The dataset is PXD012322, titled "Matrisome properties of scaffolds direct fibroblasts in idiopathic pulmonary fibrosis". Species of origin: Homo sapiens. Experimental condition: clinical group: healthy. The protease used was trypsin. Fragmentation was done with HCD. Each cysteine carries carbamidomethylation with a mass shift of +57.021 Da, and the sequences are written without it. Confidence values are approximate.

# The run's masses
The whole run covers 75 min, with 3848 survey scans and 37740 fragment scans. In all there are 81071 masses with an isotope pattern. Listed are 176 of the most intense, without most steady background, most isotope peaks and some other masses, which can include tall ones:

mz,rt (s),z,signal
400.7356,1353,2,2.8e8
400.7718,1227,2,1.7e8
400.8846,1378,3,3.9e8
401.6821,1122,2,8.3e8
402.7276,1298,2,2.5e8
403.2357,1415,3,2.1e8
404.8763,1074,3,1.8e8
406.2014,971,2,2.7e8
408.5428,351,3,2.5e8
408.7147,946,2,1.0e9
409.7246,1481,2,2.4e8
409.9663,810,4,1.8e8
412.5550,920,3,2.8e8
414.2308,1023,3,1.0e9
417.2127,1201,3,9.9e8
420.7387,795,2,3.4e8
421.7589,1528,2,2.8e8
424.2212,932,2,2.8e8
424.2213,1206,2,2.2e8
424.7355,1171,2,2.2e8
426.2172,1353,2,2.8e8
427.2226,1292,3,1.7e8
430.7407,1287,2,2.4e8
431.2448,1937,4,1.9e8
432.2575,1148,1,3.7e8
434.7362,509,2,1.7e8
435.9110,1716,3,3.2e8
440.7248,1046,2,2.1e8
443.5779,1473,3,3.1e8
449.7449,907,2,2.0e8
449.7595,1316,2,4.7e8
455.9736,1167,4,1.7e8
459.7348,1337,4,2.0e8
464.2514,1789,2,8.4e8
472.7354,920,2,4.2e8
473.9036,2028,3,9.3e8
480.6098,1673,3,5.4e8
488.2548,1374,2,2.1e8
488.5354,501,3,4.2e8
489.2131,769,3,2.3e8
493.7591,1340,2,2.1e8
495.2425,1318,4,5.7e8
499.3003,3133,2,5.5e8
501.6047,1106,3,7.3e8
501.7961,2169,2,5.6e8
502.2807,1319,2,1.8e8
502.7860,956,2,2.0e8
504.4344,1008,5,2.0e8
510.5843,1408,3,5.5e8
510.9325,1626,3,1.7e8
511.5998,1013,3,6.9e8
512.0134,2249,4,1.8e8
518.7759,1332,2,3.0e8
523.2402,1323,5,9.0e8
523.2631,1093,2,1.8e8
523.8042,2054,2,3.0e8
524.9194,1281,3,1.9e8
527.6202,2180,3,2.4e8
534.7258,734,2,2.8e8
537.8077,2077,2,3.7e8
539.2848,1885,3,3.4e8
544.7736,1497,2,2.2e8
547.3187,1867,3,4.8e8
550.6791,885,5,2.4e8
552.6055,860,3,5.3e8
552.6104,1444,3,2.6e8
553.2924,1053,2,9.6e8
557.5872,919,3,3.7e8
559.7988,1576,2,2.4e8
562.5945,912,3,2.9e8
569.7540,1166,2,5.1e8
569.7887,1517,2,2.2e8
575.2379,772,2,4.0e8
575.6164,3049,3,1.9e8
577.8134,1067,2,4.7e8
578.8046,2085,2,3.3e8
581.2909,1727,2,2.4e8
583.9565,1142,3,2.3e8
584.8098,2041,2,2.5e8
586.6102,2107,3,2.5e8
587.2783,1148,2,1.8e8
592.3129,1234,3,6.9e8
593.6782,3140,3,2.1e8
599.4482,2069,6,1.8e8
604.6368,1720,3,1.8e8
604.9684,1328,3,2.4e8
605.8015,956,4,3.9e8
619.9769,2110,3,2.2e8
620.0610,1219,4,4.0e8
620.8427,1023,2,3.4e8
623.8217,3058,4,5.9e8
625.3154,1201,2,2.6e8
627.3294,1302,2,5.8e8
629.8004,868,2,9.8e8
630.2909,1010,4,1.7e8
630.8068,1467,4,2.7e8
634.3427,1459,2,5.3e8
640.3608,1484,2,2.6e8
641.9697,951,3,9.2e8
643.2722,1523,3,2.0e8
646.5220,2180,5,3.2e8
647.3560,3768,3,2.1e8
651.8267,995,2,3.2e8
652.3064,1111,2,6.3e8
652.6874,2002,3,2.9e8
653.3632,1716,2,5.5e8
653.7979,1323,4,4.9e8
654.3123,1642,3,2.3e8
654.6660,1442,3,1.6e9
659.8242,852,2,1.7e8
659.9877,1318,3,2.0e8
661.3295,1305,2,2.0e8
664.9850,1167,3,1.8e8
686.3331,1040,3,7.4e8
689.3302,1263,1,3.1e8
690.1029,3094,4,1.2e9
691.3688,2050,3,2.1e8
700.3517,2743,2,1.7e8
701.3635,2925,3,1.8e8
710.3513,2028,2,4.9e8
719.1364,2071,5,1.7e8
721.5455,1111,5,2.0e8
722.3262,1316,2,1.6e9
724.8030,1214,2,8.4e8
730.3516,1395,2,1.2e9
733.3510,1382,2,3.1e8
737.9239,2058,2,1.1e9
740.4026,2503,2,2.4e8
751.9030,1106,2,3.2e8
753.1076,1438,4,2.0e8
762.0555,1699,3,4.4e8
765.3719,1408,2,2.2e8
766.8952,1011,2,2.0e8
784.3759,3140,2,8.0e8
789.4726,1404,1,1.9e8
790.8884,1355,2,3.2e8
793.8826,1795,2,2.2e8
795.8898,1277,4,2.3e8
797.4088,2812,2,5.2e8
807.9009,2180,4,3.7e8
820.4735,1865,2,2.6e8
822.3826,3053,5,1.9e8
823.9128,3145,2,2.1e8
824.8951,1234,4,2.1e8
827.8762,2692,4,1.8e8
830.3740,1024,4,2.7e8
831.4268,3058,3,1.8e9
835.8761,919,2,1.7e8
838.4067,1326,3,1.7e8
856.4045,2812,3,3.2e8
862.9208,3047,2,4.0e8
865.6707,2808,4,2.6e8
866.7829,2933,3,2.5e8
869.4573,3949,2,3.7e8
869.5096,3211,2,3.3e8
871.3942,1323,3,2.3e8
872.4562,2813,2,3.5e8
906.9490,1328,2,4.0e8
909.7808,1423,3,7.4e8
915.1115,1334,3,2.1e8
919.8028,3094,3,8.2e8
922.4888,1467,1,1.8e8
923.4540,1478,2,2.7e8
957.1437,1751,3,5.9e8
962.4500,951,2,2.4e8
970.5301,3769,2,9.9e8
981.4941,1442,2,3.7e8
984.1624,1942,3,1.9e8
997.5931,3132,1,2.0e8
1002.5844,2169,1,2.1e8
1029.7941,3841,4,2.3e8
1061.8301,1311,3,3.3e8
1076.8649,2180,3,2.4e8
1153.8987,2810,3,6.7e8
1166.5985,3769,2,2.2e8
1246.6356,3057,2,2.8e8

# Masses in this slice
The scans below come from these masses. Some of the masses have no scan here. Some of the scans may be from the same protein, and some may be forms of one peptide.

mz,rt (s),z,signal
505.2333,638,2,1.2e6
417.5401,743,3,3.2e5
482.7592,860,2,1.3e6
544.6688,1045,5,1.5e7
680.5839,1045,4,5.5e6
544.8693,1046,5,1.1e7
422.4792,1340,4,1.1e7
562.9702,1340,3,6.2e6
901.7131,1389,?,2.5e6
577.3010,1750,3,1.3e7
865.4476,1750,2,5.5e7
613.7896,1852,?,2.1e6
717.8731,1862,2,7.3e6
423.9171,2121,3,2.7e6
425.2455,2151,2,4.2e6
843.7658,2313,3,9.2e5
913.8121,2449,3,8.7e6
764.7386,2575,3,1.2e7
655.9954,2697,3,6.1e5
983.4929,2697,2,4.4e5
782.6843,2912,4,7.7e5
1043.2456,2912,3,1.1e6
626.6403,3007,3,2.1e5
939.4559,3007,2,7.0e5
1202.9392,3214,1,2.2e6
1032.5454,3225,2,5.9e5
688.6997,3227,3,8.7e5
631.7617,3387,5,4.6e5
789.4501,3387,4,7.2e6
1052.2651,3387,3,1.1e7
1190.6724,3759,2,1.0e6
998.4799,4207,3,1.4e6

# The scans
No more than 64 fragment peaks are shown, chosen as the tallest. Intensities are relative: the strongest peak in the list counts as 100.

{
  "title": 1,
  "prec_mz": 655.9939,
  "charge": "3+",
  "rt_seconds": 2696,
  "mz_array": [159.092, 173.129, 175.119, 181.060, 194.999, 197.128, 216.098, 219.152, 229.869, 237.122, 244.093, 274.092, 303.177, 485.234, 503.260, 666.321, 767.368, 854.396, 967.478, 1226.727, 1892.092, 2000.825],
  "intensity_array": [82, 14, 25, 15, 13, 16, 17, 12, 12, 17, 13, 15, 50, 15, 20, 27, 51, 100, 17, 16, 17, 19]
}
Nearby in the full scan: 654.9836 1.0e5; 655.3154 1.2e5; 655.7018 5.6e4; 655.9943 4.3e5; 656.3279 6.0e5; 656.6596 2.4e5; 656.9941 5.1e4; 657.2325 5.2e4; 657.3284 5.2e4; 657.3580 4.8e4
Putative peptide: LQNEIWSQISTYAEQR [99%]
From: Collagen alpha-5(VI) chain (COL6A5, A8TX70)
Peak assignments: 175.119 y1 +R; 303.177 y2 +Q; 503.260 y4 +AE; 666.321 y5 +Y; 767.368 y6 +T; 854.396 y7 +S; 967.478 y8 +I; 485.234 b4; 216.098 int SQ; 244.093 int NE; 159.092 Imm-W

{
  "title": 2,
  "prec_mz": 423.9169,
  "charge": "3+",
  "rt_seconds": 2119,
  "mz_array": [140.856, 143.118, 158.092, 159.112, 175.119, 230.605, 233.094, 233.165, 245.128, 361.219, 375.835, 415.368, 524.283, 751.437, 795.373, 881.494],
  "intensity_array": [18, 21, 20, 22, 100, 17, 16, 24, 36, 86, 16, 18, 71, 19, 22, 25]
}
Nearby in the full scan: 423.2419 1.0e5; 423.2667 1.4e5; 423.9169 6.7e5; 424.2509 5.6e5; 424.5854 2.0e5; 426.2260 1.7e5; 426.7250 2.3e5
Putative peptide: FLKPFLYSVR [90%]
From: Collagen alpha-5(VI) chain (COL6A5, A8TX70)
Peak assignments: 175.119 y1 +R; 361.219 y3 +SV; 524.283 y4 +Y; 881.494 y7 +PFL; 158.092 y1-NH3; 233.165 a2; 245.128 int PF

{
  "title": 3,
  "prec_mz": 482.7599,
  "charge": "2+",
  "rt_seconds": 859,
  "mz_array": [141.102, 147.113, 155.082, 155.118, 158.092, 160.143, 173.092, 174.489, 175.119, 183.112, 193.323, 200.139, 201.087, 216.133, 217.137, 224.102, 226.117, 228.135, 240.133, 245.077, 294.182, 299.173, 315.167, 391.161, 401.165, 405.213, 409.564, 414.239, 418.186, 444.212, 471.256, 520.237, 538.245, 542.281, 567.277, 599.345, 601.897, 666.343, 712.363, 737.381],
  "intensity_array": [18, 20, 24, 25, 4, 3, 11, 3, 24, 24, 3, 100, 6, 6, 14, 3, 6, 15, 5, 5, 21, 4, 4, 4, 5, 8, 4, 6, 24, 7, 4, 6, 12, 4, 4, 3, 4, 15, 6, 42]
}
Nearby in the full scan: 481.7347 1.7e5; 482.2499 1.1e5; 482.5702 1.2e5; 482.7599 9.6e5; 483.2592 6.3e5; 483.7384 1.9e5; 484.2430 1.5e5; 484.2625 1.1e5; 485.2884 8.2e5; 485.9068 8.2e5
Putative peptide: NIAKDEFK [98%]
From: Collagen alpha-5(VI) chain (COL6A5, A8TX70)
Peak assignments: 147.113 y1 +K; 294.182 y2 +F; 538.245 y4 +DE; 666.343 y5 +K; 737.381 y6 +A; 228.135 b2 +NI; 299.173 b3 +A; 405.213 y3-H2O; 520.237 y4-H2O; 200.139 a2; 245.077 int DE; 315.167 int AKD; 444.212 int AKDE

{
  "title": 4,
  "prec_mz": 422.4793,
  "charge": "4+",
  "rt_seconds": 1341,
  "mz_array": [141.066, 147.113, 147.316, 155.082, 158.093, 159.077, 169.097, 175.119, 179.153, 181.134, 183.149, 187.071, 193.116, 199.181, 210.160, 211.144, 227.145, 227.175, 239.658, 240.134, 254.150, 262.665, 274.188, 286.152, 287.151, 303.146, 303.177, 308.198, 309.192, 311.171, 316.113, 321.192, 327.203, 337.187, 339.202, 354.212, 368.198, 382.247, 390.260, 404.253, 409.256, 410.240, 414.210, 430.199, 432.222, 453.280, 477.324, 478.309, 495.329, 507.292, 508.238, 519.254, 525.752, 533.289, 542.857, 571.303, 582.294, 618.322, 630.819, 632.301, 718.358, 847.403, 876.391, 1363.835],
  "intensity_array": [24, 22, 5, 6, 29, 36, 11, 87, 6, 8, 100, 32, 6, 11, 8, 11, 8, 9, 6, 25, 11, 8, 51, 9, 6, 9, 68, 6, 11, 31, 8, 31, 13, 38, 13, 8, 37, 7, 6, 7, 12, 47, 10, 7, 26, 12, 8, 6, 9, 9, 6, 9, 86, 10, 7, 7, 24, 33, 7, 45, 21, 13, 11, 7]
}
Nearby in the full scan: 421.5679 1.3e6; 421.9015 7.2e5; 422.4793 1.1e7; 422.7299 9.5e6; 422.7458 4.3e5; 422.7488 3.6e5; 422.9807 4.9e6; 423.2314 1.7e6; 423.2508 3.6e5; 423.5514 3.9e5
Putative peptide: QKVAPLGEEFREGAR [99%]
From: Apolipoprotein A-I (APOA1, P15497, Bos taurus), a common contaminant
Peak assignments: 175.119 y1 +R; 303.177 y3 +GA; 432.222 y4 +E; 368.198 y6(2+) +FR; 525.752 y9(2+) +GEE; 582.294 y10(2+) +L; 630.819 y11(2+) +P; 262.665 b5(2+); 158.093 y1-NH3; 286.152 y3-NH3; 414.210 y4-H2O; 718.358 y6-NH3; 847.403 y7-NH3; 240.134 b2-NH3; 339.202 b3-NH3; 409.256 b4-H2O; 410.240 b4-NH3; 507.292 b5-NH3; 254.150 b5-NH3(2+); 159.077 int GE-CO; 169.097 int AP; 183.149 int PL-CO; 187.071 int GE; 211.144 int PL; 316.113 int GEE

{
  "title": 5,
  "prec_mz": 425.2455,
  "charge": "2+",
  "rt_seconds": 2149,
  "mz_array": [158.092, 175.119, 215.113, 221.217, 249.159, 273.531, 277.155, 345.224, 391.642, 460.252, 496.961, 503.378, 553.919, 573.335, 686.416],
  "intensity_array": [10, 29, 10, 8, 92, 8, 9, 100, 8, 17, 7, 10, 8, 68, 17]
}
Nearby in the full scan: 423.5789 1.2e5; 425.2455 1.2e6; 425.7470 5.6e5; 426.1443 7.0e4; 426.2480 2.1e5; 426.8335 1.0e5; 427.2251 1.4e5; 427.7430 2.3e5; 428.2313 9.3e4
Putative peptide: YLIAVDR [98%]
From: N6-Methyl-AMP deaminase (MAPDA, Q6DHV7)
Peak assignments: 175.119 y1 +R; 460.252 y4 +AVD; 573.335 y5 +I; 686.416 y6 +L; 277.155 b2 +YL; 158.092 y1-NH3; 249.159 a2

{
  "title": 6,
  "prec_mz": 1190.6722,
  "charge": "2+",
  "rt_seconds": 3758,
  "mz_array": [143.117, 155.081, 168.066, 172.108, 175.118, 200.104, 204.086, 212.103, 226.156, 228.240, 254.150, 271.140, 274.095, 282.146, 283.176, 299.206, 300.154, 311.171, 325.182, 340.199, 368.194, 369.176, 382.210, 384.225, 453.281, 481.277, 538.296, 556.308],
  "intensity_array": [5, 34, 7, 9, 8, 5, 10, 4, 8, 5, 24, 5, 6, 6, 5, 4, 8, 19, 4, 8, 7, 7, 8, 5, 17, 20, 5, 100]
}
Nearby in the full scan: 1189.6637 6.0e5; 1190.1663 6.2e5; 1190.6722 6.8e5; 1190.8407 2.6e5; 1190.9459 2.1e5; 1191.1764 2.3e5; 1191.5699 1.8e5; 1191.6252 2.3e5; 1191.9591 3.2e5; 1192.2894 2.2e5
Putative peptide: unknown

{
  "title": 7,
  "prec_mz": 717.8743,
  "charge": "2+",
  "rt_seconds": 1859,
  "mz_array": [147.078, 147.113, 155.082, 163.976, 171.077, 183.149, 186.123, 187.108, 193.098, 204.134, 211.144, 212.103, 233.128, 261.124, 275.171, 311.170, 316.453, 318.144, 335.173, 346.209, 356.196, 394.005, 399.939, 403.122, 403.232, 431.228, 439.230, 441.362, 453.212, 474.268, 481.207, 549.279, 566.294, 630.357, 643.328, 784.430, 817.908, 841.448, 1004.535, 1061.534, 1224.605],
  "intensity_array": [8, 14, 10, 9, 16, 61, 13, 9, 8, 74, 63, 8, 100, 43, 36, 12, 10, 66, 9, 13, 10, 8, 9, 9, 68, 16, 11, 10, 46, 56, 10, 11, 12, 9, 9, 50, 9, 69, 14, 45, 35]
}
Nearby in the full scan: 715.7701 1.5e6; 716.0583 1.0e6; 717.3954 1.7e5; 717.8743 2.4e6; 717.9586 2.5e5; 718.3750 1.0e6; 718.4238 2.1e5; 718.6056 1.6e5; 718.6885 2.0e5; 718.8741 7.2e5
Putative peptide: LPYGYGPGGVAGAAGK [99%]
From: Elastin (ELN, P15502)
Peak assignments: 147.113 y1 +K; 204.134 y2 +G; 275.171 y3 +A; 346.209 y4 +A; 403.232 y5 +G; 474.268 y6 +A; 630.357 y8 +GV; 784.430 y10 +PG; 841.448 y11 +G; 1061.534 y13 +GY; 1224.605 y14 +Y; 211.144 b2 +LP; 431.228 b4 +YG; 186.123 y2-H2O; 187.108 y2-NH3; 356.196 b3-H2O; 183.149 a2; 155.082 int GP; 212.103 int GPG; 233.128 int PY-CO; 261.124 int PY; 311.170 int PGGV; 318.144 int PYG; 439.230 int PGGVAG; 481.207 int PYGY

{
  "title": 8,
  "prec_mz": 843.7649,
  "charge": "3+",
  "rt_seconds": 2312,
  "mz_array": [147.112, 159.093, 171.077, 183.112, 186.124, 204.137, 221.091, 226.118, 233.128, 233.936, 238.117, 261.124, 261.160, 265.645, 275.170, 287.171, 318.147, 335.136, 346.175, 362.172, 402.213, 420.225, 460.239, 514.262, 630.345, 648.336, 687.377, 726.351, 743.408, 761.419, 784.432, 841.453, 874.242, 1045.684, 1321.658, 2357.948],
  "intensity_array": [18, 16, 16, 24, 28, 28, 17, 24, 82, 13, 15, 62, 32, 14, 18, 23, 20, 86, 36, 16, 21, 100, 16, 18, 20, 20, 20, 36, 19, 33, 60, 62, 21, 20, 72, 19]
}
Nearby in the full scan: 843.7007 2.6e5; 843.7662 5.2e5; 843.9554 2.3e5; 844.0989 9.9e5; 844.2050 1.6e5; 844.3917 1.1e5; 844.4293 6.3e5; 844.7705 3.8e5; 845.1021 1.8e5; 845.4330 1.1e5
Against scan 7, the neutral mass is about 1094.54 Da heavier. Recurring here: that scan's y1, y2, y3, y8, y10 and y11.
Putative peptide: GGYGLPYTTGKLPYGYGPGGVAGAAGK [90%]
From: Elastin (ELN, P15502)
Peak assignments: 147.112 y1 +K; 204.137 y2 +G; 275.170 y3 +A; 287.171 y7(2+); 630.345 y8 +G; 687.377 y9 +G; 784.432 y10 +P; 841.453 y11 +G; 1321.658 y15; 335.136 b4; 186.124 y2-H2O; 726.351 b14-NH3(2+); 318.147 int PYG; 362.172 int PYT; 648.336 int PYTTGK

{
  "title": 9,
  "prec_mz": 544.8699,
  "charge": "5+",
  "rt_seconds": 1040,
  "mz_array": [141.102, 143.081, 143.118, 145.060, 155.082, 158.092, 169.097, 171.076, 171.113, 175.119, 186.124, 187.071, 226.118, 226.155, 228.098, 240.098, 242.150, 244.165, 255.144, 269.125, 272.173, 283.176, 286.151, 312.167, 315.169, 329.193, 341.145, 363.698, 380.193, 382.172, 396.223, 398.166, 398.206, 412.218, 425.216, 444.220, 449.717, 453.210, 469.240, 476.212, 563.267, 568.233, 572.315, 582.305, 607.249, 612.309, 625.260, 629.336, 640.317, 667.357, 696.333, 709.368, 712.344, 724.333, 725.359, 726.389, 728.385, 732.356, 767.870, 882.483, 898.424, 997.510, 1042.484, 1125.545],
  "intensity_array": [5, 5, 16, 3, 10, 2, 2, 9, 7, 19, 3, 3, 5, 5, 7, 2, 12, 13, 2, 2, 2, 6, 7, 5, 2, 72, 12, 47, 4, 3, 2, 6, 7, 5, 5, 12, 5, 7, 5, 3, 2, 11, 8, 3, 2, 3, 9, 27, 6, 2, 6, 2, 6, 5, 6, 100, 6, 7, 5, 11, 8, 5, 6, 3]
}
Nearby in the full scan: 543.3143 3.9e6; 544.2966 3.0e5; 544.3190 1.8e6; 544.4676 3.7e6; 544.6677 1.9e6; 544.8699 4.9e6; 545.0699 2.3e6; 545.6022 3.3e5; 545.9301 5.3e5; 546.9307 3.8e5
Putative peptide: LGCLSHKSDSCSDFTAILPDKPNR via the M+2 peak [60%]
From: Regulator of G-protein signaling 8 (RGS8, P57771), if the peptide is right
Peak assignments: 175.119 y1 +R; 629.336 y5; 315.169 y5(2+); 726.389 y6 +P; 363.698 y6(2+); 171.113 b2 +LG; 158.092 y1-NH3; 612.309 y5-NH3; 709.368 y6-NH3; 728.385 y13-H2O(2+); 143.118 a2; 226.155 int KP

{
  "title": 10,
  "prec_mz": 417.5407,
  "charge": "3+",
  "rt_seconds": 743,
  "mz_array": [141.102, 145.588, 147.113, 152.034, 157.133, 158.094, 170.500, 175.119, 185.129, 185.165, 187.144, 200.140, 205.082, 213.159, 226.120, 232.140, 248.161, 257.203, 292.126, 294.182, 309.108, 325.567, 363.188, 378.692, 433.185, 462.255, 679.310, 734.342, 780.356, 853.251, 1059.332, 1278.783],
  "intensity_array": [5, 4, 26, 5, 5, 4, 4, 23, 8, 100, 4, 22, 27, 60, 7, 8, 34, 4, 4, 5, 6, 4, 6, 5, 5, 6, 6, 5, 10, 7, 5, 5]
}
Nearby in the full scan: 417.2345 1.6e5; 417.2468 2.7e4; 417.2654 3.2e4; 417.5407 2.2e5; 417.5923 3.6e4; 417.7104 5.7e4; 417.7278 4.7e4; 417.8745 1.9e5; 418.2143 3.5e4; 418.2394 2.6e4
Putative peptide: NLDKTGCVDTK [99%]
From: Collagen alpha-5(VI) chain (COL6A5, A8TX70)
Peak assignments: 147.113 y1 +K; 248.161 y2 +T; 363.188 y3 +D; 462.255 y4 +V; 679.310 y6 +GC; 780.356 y7 +T; 200.140 a2

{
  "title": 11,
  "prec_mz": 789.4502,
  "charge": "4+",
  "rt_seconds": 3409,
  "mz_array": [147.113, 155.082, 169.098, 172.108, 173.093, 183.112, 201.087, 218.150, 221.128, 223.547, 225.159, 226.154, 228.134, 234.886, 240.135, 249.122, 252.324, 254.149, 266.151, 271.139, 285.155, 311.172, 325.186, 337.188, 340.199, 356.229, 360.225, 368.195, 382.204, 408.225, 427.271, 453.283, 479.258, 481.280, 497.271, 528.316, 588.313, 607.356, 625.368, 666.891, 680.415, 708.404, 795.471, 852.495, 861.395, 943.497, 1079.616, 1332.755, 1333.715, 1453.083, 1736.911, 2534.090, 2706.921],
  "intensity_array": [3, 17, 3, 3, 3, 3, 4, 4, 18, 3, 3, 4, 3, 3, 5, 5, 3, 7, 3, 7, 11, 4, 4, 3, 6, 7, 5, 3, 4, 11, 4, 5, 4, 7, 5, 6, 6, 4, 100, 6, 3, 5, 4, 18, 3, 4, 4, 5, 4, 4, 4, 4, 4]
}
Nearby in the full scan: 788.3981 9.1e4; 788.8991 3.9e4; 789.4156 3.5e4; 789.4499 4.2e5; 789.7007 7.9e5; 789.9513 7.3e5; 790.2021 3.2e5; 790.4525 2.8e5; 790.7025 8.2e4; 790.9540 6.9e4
Putative peptide: AAQFGLVGAAGLGGLGVGGLGVPGVGGLGGIPPAAAAK [90%]
From: Elastin (ELN, P15502)
Peak assignments: 147.113 y1 +K; 218.150 y2 +A; 360.225 y4 +AA; 528.316 y6 +PA; 625.368 y7 +P; 795.471 y9 +GI; 852.495 y10 +G; 1079.616 y13 +GGL; 1332.755 y16 +PGV; 666.891 y16(2+); 271.139 b3 +AAQ; 588.313 b6 +FGL; 943.497 b11; 155.082 int PG; 169.098 int PA; 228.134 int VGA; 240.135 int PAA; 254.149 int GVP; 266.151 int PPA; 285.155 int GLGG; 311.172 int GVPG; 325.186 int GGIP; 337.188 int PPAA; 368.195 int PGVGG; 408.225 int PPAAA; 479.258 int PPAAAA; 481.280 int PGVGGL

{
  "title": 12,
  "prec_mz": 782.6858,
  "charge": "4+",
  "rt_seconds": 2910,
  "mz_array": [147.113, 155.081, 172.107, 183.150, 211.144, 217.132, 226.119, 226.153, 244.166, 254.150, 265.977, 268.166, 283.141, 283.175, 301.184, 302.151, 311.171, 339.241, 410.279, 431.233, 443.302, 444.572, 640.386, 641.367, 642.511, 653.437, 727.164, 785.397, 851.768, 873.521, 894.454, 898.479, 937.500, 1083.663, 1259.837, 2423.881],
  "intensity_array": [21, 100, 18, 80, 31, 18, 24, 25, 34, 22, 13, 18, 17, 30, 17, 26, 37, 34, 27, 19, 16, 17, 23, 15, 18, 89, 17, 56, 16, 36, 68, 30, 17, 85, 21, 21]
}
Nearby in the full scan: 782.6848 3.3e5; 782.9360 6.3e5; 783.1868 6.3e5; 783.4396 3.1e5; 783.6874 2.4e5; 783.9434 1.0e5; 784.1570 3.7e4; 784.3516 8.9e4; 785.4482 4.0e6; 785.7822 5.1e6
Putative peptide: APGVGGAFAGIPGVGPFGGPQPGVPLGYPIKAPK [90%]
From: Elastin (ELN, P15502)
Peak assignments: 147.113 y1 +K; 244.166 y2 +P; 443.302 y4 +KA; 653.437 y6 +PI; 873.521 y8 +GY; 1083.663 y10 +PL; 226.119 b3 +APG; 785.397 b10; 898.479 b11 +I; 226.153 y2-H2O; 254.150 int PGV; 268.166 int GIP; 283.141 int GPQ; 302.151 int GPF; 311.171 int PGVG; 339.241 int PIK; 410.279 int PIKA; 431.233 int PLGY; 641.367 int PLGYPI

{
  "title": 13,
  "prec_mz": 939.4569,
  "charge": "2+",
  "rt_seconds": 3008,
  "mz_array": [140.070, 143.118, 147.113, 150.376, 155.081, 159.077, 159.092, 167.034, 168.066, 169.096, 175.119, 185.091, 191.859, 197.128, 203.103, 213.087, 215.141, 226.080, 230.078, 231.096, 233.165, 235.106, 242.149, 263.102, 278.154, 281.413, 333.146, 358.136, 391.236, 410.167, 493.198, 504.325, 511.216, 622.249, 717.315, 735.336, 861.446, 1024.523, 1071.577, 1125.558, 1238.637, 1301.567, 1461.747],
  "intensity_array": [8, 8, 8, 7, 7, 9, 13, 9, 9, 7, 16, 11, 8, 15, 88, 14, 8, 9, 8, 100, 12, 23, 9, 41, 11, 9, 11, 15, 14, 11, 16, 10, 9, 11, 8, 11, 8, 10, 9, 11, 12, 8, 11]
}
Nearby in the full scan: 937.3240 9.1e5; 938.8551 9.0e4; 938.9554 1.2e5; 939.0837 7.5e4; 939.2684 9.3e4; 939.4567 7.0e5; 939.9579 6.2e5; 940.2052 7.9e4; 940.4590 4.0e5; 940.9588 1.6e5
Putative peptide: TEFDFITYDNQLLMK [99%]
From: Collagen alpha-5(VI) chain (COL6A5, A8TX70)
Peak assignments: 147.113 y1 +K; 278.154 y2 +M; 391.236 y3 +L; 504.325 y4 +L; 861.446 y7 +DNQ; 1024.523 y8 +Y; 1125.558 y9 +T; 1238.637 y10 +I; 231.096 b2 +TE; 493.198 b4 +FD; 213.087 b2-H2O; 622.249 b5-H2O; 735.336 b6-H2O; 203.103 a2; 197.128 int IT-H2O; 215.141 int IT; 230.078 int DN; 235.106 int FD-CO; 242.149 int QL; 263.102 int FD; 358.136 int DNQ; 410.167 int FDF

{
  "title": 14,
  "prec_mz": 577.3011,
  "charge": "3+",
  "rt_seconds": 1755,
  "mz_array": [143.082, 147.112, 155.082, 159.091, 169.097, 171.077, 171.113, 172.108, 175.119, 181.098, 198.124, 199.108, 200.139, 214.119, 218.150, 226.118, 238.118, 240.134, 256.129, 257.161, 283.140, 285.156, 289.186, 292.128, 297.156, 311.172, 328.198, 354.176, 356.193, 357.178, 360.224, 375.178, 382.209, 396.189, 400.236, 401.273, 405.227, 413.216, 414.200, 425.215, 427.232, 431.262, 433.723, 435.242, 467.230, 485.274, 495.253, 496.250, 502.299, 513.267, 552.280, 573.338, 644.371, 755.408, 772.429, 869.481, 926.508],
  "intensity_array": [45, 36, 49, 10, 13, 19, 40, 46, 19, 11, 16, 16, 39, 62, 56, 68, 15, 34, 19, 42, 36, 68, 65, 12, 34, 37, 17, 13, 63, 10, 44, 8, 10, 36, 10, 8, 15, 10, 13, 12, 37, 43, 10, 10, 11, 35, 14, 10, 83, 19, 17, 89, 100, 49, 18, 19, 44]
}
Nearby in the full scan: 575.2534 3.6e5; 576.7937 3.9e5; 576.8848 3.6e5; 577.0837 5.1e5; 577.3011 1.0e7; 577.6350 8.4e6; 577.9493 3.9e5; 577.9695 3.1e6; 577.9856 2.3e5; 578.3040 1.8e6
Putative peptide: AGYPTGTGVGPQAAAAAAAK [99%]
From: Elastin (ELN, P15502)
Peak assignments: 147.112 y1 +K; 218.150 y2 +A; 289.186 y3 +A; 360.224 y4 +A; 431.262 y5 +A; 502.299 y6 +A; 573.338 y7 +A; 644.371 y8 +A; 772.429 y9 +Q; 869.481 y10 +P; 435.242 y10(2+); 926.508 y11 +G; 292.128 b3 +AGY; 200.139 y2-H2O; 485.274 y6-NH3; 755.408 y9-NH3; 214.119 int GVG; 238.118 int PTG-H2O; 256.129 int PTG; 283.140 int GPQ; 285.156 int AAAA; 297.156 int PQA; 311.172 int GVGP; 354.176 int GPQA; 357.178 int PTGT; 382.209 int VGPQ; 414.200 int PTGTG; 513.267 int PTGTGV

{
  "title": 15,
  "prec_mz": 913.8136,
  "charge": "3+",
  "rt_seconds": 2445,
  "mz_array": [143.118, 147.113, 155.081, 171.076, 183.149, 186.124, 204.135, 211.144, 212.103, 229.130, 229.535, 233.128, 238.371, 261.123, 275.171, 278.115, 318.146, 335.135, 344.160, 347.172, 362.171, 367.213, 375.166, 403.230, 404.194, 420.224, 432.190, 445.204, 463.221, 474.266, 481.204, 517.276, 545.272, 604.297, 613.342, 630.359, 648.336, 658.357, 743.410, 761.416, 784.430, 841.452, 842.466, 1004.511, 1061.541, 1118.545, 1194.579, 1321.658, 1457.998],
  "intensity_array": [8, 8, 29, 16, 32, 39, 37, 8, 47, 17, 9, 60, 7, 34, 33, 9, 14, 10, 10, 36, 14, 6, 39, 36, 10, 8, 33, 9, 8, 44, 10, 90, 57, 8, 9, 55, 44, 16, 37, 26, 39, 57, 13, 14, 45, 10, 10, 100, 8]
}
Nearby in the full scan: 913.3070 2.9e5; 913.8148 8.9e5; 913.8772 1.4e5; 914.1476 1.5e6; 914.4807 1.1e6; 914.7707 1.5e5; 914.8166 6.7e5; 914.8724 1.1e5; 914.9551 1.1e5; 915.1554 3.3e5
Against scan 8, this peptide measures about 210.15 Da heavier. The peaks in common include scan 8's y1, y2, y3, y8, y10, y11 and y15. Moved by the same mass: scan 8's b4 to 545.272 (b6 here).
Putative peptide: LPGGYGLPYTTGKLPYGYGPGGVAGAAGK [99%]
From: Elastin (ELN, P15502)
Peak assignments: 147.113 y1 +K; 204.135 y2 +G; 275.171 y3 +A; 403.230 y5 +GA; 474.266 y6 +A; 630.359 y8 +GV; 784.430 y10 +PG; 841.452 y11 +G; 1004.511 y12 +Y; 1061.541 y13 +G; 1321.658 y15 +PY; 211.144 b2 +LP; 545.272 b6; 658.357 b7 +L; 186.124 y2-H2O; 604.297 y14-NH3(2+); 183.149 a2; 517.276 a6; 155.081 int PG; 212.103 int PGG; 233.128 int PY-CO; 261.123 int PY; 278.115 int GGY; 318.146 int PYG; 335.135 int GGYG; 344.160 int PYT-H2O; 362.171 int PYT; 375.166 int PGGY; 432.190 int PGGYG; 463.221 int PYTT; 648.336 int PYTTGK

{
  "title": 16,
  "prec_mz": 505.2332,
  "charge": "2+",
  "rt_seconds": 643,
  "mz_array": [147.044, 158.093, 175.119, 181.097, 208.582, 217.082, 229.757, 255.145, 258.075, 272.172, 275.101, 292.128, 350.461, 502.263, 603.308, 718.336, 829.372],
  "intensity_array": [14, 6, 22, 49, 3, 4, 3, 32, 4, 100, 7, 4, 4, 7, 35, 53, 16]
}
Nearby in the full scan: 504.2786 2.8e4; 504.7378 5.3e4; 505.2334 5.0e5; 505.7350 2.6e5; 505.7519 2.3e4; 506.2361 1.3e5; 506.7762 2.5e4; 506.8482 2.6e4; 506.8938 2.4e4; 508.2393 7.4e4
Putative peptide: YQDTTEPR [99%]
From: Collagen alpha-5(VI) chain (COL6A5, A8TX70)
Peak assignments: 175.119 y1 +R; 272.172 y2 +P; 502.263 y4 +TE; 603.308 y5 +T; 718.336 y6 +D; 292.128 b2 +YQ; 158.093 y1-NH3; 255.145 y2-NH3; 829.372 y7-NH3; 275.101 b2-NH3; 217.082 int DT

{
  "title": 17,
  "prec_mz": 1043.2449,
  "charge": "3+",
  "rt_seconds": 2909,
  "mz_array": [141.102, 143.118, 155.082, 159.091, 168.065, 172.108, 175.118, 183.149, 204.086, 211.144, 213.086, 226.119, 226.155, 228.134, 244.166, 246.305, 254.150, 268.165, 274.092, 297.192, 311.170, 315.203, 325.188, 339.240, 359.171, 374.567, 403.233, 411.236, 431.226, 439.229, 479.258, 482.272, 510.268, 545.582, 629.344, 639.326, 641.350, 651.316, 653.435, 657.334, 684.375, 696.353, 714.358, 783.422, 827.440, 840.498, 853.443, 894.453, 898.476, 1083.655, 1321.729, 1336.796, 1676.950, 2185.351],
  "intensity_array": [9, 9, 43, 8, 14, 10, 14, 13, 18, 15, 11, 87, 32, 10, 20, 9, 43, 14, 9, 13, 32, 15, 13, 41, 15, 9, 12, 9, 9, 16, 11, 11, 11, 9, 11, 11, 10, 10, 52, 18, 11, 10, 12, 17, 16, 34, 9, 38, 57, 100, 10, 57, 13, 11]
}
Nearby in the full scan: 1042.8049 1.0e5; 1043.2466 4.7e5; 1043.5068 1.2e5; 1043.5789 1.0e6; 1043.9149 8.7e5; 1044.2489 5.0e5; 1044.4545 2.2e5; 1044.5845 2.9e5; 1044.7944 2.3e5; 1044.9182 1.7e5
Same neutral mass as scan 12, in a different charge state and at about the same time. Shared peaks include scan 12's b3, b11, y2, y6 and y10.
Putative peptide: APGVGGAFAGIPGVGPFGGPQPGVPLGYPIKAPK [90%]
From: Elastin (ELN, P15502)
Peak assignments: 244.166 y2 +PK; 315.203 y3 +A; 653.435 y6 +PIK; 1083.655 y10; 1336.796 y13 +PGV; 226.119 b3 +APG; 325.188 b4 +V; 439.229 b6 +GG; 510.268 b7 +A; 657.334 b8 +F; 898.476 b11 +AGI; 226.155 y2-H2O; 297.192 y3-H2O; 639.326 b8-H2O; 141.102 a2; 411.236 a6; 482.272 a7; 629.344 a8; 155.082 int PG; 183.149 int IP-CO; 211.144 int IP; 254.150 int PGV; 268.165 int GIP; 311.170 int PGVG; 339.240 int PIK; 359.171 int GPFG; 431.226 int PLGY; 479.258 int PQPGV

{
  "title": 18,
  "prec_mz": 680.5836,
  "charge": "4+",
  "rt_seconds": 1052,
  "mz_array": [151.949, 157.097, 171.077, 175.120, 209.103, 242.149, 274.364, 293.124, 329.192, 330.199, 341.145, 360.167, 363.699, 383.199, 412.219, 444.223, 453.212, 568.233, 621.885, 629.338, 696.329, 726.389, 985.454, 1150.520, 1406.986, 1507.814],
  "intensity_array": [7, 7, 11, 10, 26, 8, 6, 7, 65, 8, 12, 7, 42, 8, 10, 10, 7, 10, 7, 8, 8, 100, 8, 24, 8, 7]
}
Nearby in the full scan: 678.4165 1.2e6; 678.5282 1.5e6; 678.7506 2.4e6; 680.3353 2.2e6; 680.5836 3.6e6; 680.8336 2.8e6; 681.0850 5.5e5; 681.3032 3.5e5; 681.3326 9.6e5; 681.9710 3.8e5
Putative peptide: LGCLSHKSDSCSDFTAILPDKPNR via the M+1 peak [60%]
From: Regulator of G-protein signaling 8 (RGS8, P57771), if the peptide is right
Peak assignments: 175.120 y1 +R; 629.338 y5; 726.389 y6 +P; 363.699 y6(2+); 444.223 b4

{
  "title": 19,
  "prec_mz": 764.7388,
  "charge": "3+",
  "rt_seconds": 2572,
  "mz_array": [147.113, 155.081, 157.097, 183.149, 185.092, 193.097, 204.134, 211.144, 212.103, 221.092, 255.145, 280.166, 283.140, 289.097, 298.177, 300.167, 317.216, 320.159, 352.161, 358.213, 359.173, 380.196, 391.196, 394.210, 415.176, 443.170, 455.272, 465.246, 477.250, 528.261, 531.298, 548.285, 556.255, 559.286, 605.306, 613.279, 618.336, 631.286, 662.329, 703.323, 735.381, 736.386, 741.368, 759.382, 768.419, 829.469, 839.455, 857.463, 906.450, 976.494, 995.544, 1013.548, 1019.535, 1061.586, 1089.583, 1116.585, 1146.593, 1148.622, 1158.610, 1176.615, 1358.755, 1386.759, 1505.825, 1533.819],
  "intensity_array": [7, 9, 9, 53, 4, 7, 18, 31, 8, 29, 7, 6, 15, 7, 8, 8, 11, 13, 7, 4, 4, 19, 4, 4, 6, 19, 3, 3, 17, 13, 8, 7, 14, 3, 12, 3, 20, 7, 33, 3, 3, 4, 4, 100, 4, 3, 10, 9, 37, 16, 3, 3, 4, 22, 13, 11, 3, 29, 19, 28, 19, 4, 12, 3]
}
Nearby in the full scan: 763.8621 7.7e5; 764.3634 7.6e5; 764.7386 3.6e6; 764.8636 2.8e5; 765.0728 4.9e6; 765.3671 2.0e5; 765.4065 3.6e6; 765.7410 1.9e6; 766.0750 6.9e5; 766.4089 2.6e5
Putative peptide: YGVAARPGFGLSPIFPGGACLGK [99%]
From: a variant or close relative of Elastin (ELN, P15502)
Peak assignments: 147.113 y1 +K; 204.134 y2 +G; 317.216 y3 +L; 477.250 y4 +C; 548.285 y5 +A; 605.306 y6 +G; 662.329 y7 +G; 759.382 y8 +P; 380.196 y8(2+); 906.450 y9 +F; 1019.535 y10 +I; 1116.585 y11 +P; 221.092 b2 +YG; 320.159 b3 +V; 391.196 b4 +A; 618.336 b6 +AR; 976.494 b10; 1089.583 b11 +L; 1176.615 b12 +S; 1386.759 b14 +PI; 1533.819 b15 +F; 1158.610 b12-H2O; 193.097 a2; 1061.586 a11; 1148.622 a12; 1358.755 a14; 1505.825 a15; 1146.593 parent(2+); 155.081 int PG; 157.097 int GV; 183.149 int PI-CO; 185.092 int SP; 211.144 int PI; 212.103 int PGG; 280.166 int LSP-H2O; 283.140 int PGGA; 289.097 int GAC; 298.177 int LSP; 358.213 int PIF; 359.173 int PGFG; 443.170 int PGGAC; 556.255 int PGGACL; 559.286 int PGFGLS

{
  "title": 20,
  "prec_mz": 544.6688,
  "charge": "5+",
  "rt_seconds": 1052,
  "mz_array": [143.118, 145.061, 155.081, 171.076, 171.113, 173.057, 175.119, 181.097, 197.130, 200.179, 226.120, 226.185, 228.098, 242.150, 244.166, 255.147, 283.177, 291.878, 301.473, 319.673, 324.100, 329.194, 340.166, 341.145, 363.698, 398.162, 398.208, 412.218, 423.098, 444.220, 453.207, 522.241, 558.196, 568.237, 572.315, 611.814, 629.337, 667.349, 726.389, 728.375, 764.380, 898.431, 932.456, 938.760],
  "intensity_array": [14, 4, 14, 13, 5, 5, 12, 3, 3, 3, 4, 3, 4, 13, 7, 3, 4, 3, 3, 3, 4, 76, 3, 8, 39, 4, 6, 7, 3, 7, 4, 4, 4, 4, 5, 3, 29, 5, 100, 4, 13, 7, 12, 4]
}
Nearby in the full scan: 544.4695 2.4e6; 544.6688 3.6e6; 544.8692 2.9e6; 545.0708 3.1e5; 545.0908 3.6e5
Putative peptide: LGCLSHKSDSCSDFTAILPDKPNR via the M+1 peak [60%]
From: Regulator of G-protein signaling 8 (RGS8, P57771), if the peptide is right
Peak assignments: 175.119 y1 +R; 629.337 y5; 726.389 y6 +P; 363.698 y6(2+); 171.113 b2 +LG; 143.118 a2

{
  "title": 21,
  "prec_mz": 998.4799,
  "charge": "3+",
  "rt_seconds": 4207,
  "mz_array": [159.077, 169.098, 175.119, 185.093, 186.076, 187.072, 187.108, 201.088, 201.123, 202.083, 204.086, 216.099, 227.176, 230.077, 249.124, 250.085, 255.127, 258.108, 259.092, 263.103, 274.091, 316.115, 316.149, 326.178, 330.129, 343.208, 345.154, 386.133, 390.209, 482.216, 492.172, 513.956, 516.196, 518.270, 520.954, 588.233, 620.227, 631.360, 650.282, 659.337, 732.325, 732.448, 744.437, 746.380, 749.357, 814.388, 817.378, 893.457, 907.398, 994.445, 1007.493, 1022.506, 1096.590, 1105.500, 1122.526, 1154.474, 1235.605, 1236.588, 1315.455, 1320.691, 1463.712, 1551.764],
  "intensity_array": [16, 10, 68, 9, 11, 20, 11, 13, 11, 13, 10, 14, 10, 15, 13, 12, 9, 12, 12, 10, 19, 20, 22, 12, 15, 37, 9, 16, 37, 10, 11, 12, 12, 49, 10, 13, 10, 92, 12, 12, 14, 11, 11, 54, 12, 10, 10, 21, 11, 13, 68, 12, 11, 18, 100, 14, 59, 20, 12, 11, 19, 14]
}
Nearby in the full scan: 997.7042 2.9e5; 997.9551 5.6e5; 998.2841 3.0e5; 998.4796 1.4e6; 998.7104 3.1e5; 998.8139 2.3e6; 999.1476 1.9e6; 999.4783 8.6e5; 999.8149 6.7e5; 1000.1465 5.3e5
Putative peptide: VSNSDFVTMTTFLSDLIDNFDIQSQR [99%]
From: Collagen alpha-5(VI) chain (COL6A5, A8TX70)
Peak assignments: 175.119 y1 +R; 390.209 y3 +SQ; 518.270 y4 +Q; 631.360 y5 +I; 746.380 y6 +D; 893.457 y7 +F; 1007.493 y8 +N; 1122.526 y9 +D; 1235.605 y10 +I; 1463.712 y12 +DL; 187.108 b2 +VS; 650.282 b6; 749.357 b7 +V; 1105.500 y9-NH3; 169.098 b2-H2O; 732.325 b7-NH3; 201.123 int VT; 202.083 int SN; 216.099 int QS; 227.176 int LI; 230.077 int DN; 249.124 int TF; 263.103 int DF; 316.149 int LSD; 492.172 int DNFD
Probable co-eluting peptide: DAEEAISQTIDTIVDM[+15.9949]IKNNVEQVCCSFECQPAR (4+), giving 187.072 b2; 316.115 b3; 343.208 y3; 516.196 b5; 994.445 y8; 1154.474 y9

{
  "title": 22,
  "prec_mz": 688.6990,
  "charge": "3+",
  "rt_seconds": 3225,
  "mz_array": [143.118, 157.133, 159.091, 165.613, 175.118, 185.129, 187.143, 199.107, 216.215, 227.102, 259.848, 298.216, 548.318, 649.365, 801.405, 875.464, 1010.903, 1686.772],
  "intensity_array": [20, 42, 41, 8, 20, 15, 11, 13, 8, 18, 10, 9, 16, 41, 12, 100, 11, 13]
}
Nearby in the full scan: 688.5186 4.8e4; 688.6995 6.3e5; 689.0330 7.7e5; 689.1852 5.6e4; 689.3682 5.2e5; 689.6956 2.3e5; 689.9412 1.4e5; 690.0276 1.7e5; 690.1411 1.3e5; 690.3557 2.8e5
Putative peptide: ALLWTTENLFPETPYLR [90%]
From: Collagen alpha-5(VI) chain (COL6A5, A8TX70)
Peak assignments: 175.118 y1 +R; 548.318 y4 +PYL; 649.365 y5 +T; 875.464 y7 +PE; 185.129 b2 +AL; 298.216 b3 +L; 157.133 a2; 199.107 int TP; 227.102 int PE; 159.091 Imm-W

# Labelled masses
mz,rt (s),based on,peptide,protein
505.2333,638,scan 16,YQDTTEPR,COL6A5
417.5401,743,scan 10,NLDKTGCVDTK,COL6A5
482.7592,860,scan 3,NIAKDEFK,COL6A5
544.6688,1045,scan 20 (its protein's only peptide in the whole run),LGCLSHKSDSCSDFTAILPDKPNR via the M+1 peak (uncertain),"RGS8, if the peptide is right (rests on one peptide)"
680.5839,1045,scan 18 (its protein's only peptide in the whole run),LGCLSHKSDSCSDFTAILPDKPNR via the M+1 peak (uncertain),"RGS8, if the peptide is right (rests on one peptide)"
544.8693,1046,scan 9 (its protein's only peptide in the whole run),LGCLSHKSDSCSDFTAILPDKPNR via the M+2 peak (uncertain),"RGS8, if the peptide is right (rests on one peptide)"
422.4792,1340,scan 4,QKVAPLGEEFREGAR,"APOA1 of Bos taurus, a contaminant"
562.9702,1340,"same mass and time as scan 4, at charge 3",QKVAPLGEEFREGAR,"APOA1 of Bos taurus, a contaminant"
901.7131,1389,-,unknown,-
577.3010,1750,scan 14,AGYPTGTGVGPQAAAAAAAK,ELN
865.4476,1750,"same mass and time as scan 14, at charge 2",AGYPTGTGVGPQAAAAAAAK,ELN
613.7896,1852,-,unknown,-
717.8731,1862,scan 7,LPYGYGPGGVAGAAGK,ELN
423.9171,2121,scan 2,FLKPFLYSVR,COL6A5
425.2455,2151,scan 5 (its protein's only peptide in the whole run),YLIAVDR,MAPDA (rests on one peptide)
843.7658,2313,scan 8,GGYGLPYTTGKLPYGYGPGGVAGAAGK,ELN
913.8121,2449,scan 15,LPGGYGLPYTTGKLPYGYGPGGVAGAAGK,ELN
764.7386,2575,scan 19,YGVAARPGFGLSPIFPGGACLGK,a variant or close relative of ELN
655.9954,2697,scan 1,LQNEIWSQISTYAEQR,COL6A5
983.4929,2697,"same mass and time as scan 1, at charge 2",LQNEIWSQISTYAEQR,COL6A5
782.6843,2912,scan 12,APGVGGAFAGIPGVGPFGGPQPGVPLGYPIKAPK,ELN
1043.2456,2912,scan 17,APGVGGAFAGIPGVGPFGGPQPGVPLGYPIKAPK,ELN
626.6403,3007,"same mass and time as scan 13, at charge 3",TEFDFITYDNQLLMK,COL6A5
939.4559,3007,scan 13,TEFDFITYDNQLLMK,COL6A5
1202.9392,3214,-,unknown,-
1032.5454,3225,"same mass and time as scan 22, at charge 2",ALLWTTENLFPETPYLR,COL6A5
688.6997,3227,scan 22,ALLWTTENLFPETPYLR,COL6A5
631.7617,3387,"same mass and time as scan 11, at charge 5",AAQFGLVGAAGLGGLGVGGLGVPGVGGLGGIPPAAAAK,ELN
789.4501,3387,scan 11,AAQFGLVGAAGLGGLGVGGLGVPGVGGLGGIPPAAAAK,ELN
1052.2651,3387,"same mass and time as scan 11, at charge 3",AAQFGLVGAAGLGGLGVGGLGVPGVGGLGGIPPAAAAK,ELN
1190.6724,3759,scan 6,unknown,-
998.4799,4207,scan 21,VSNSDFVTMTTFLSDLIDNFDIQSQR,COL6A5

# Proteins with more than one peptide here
- Scans 1, 2, 3, 10, 13, 16, 21 and 22: 8 peptides of Collagen alpha-5(VI) chain (COL6A5, A8TX70). These scans cover residues 413-439, 1016-1041, 1834-1841, 1973-1980, 2028-2042, 2061-2077 and 2153-2162 of its 2615 residues.
- Scans 7, 8, 11, 12, 14, 15, 17 and 19: 7 peptides of Elastin (ELN, P15502) or of its close relatives.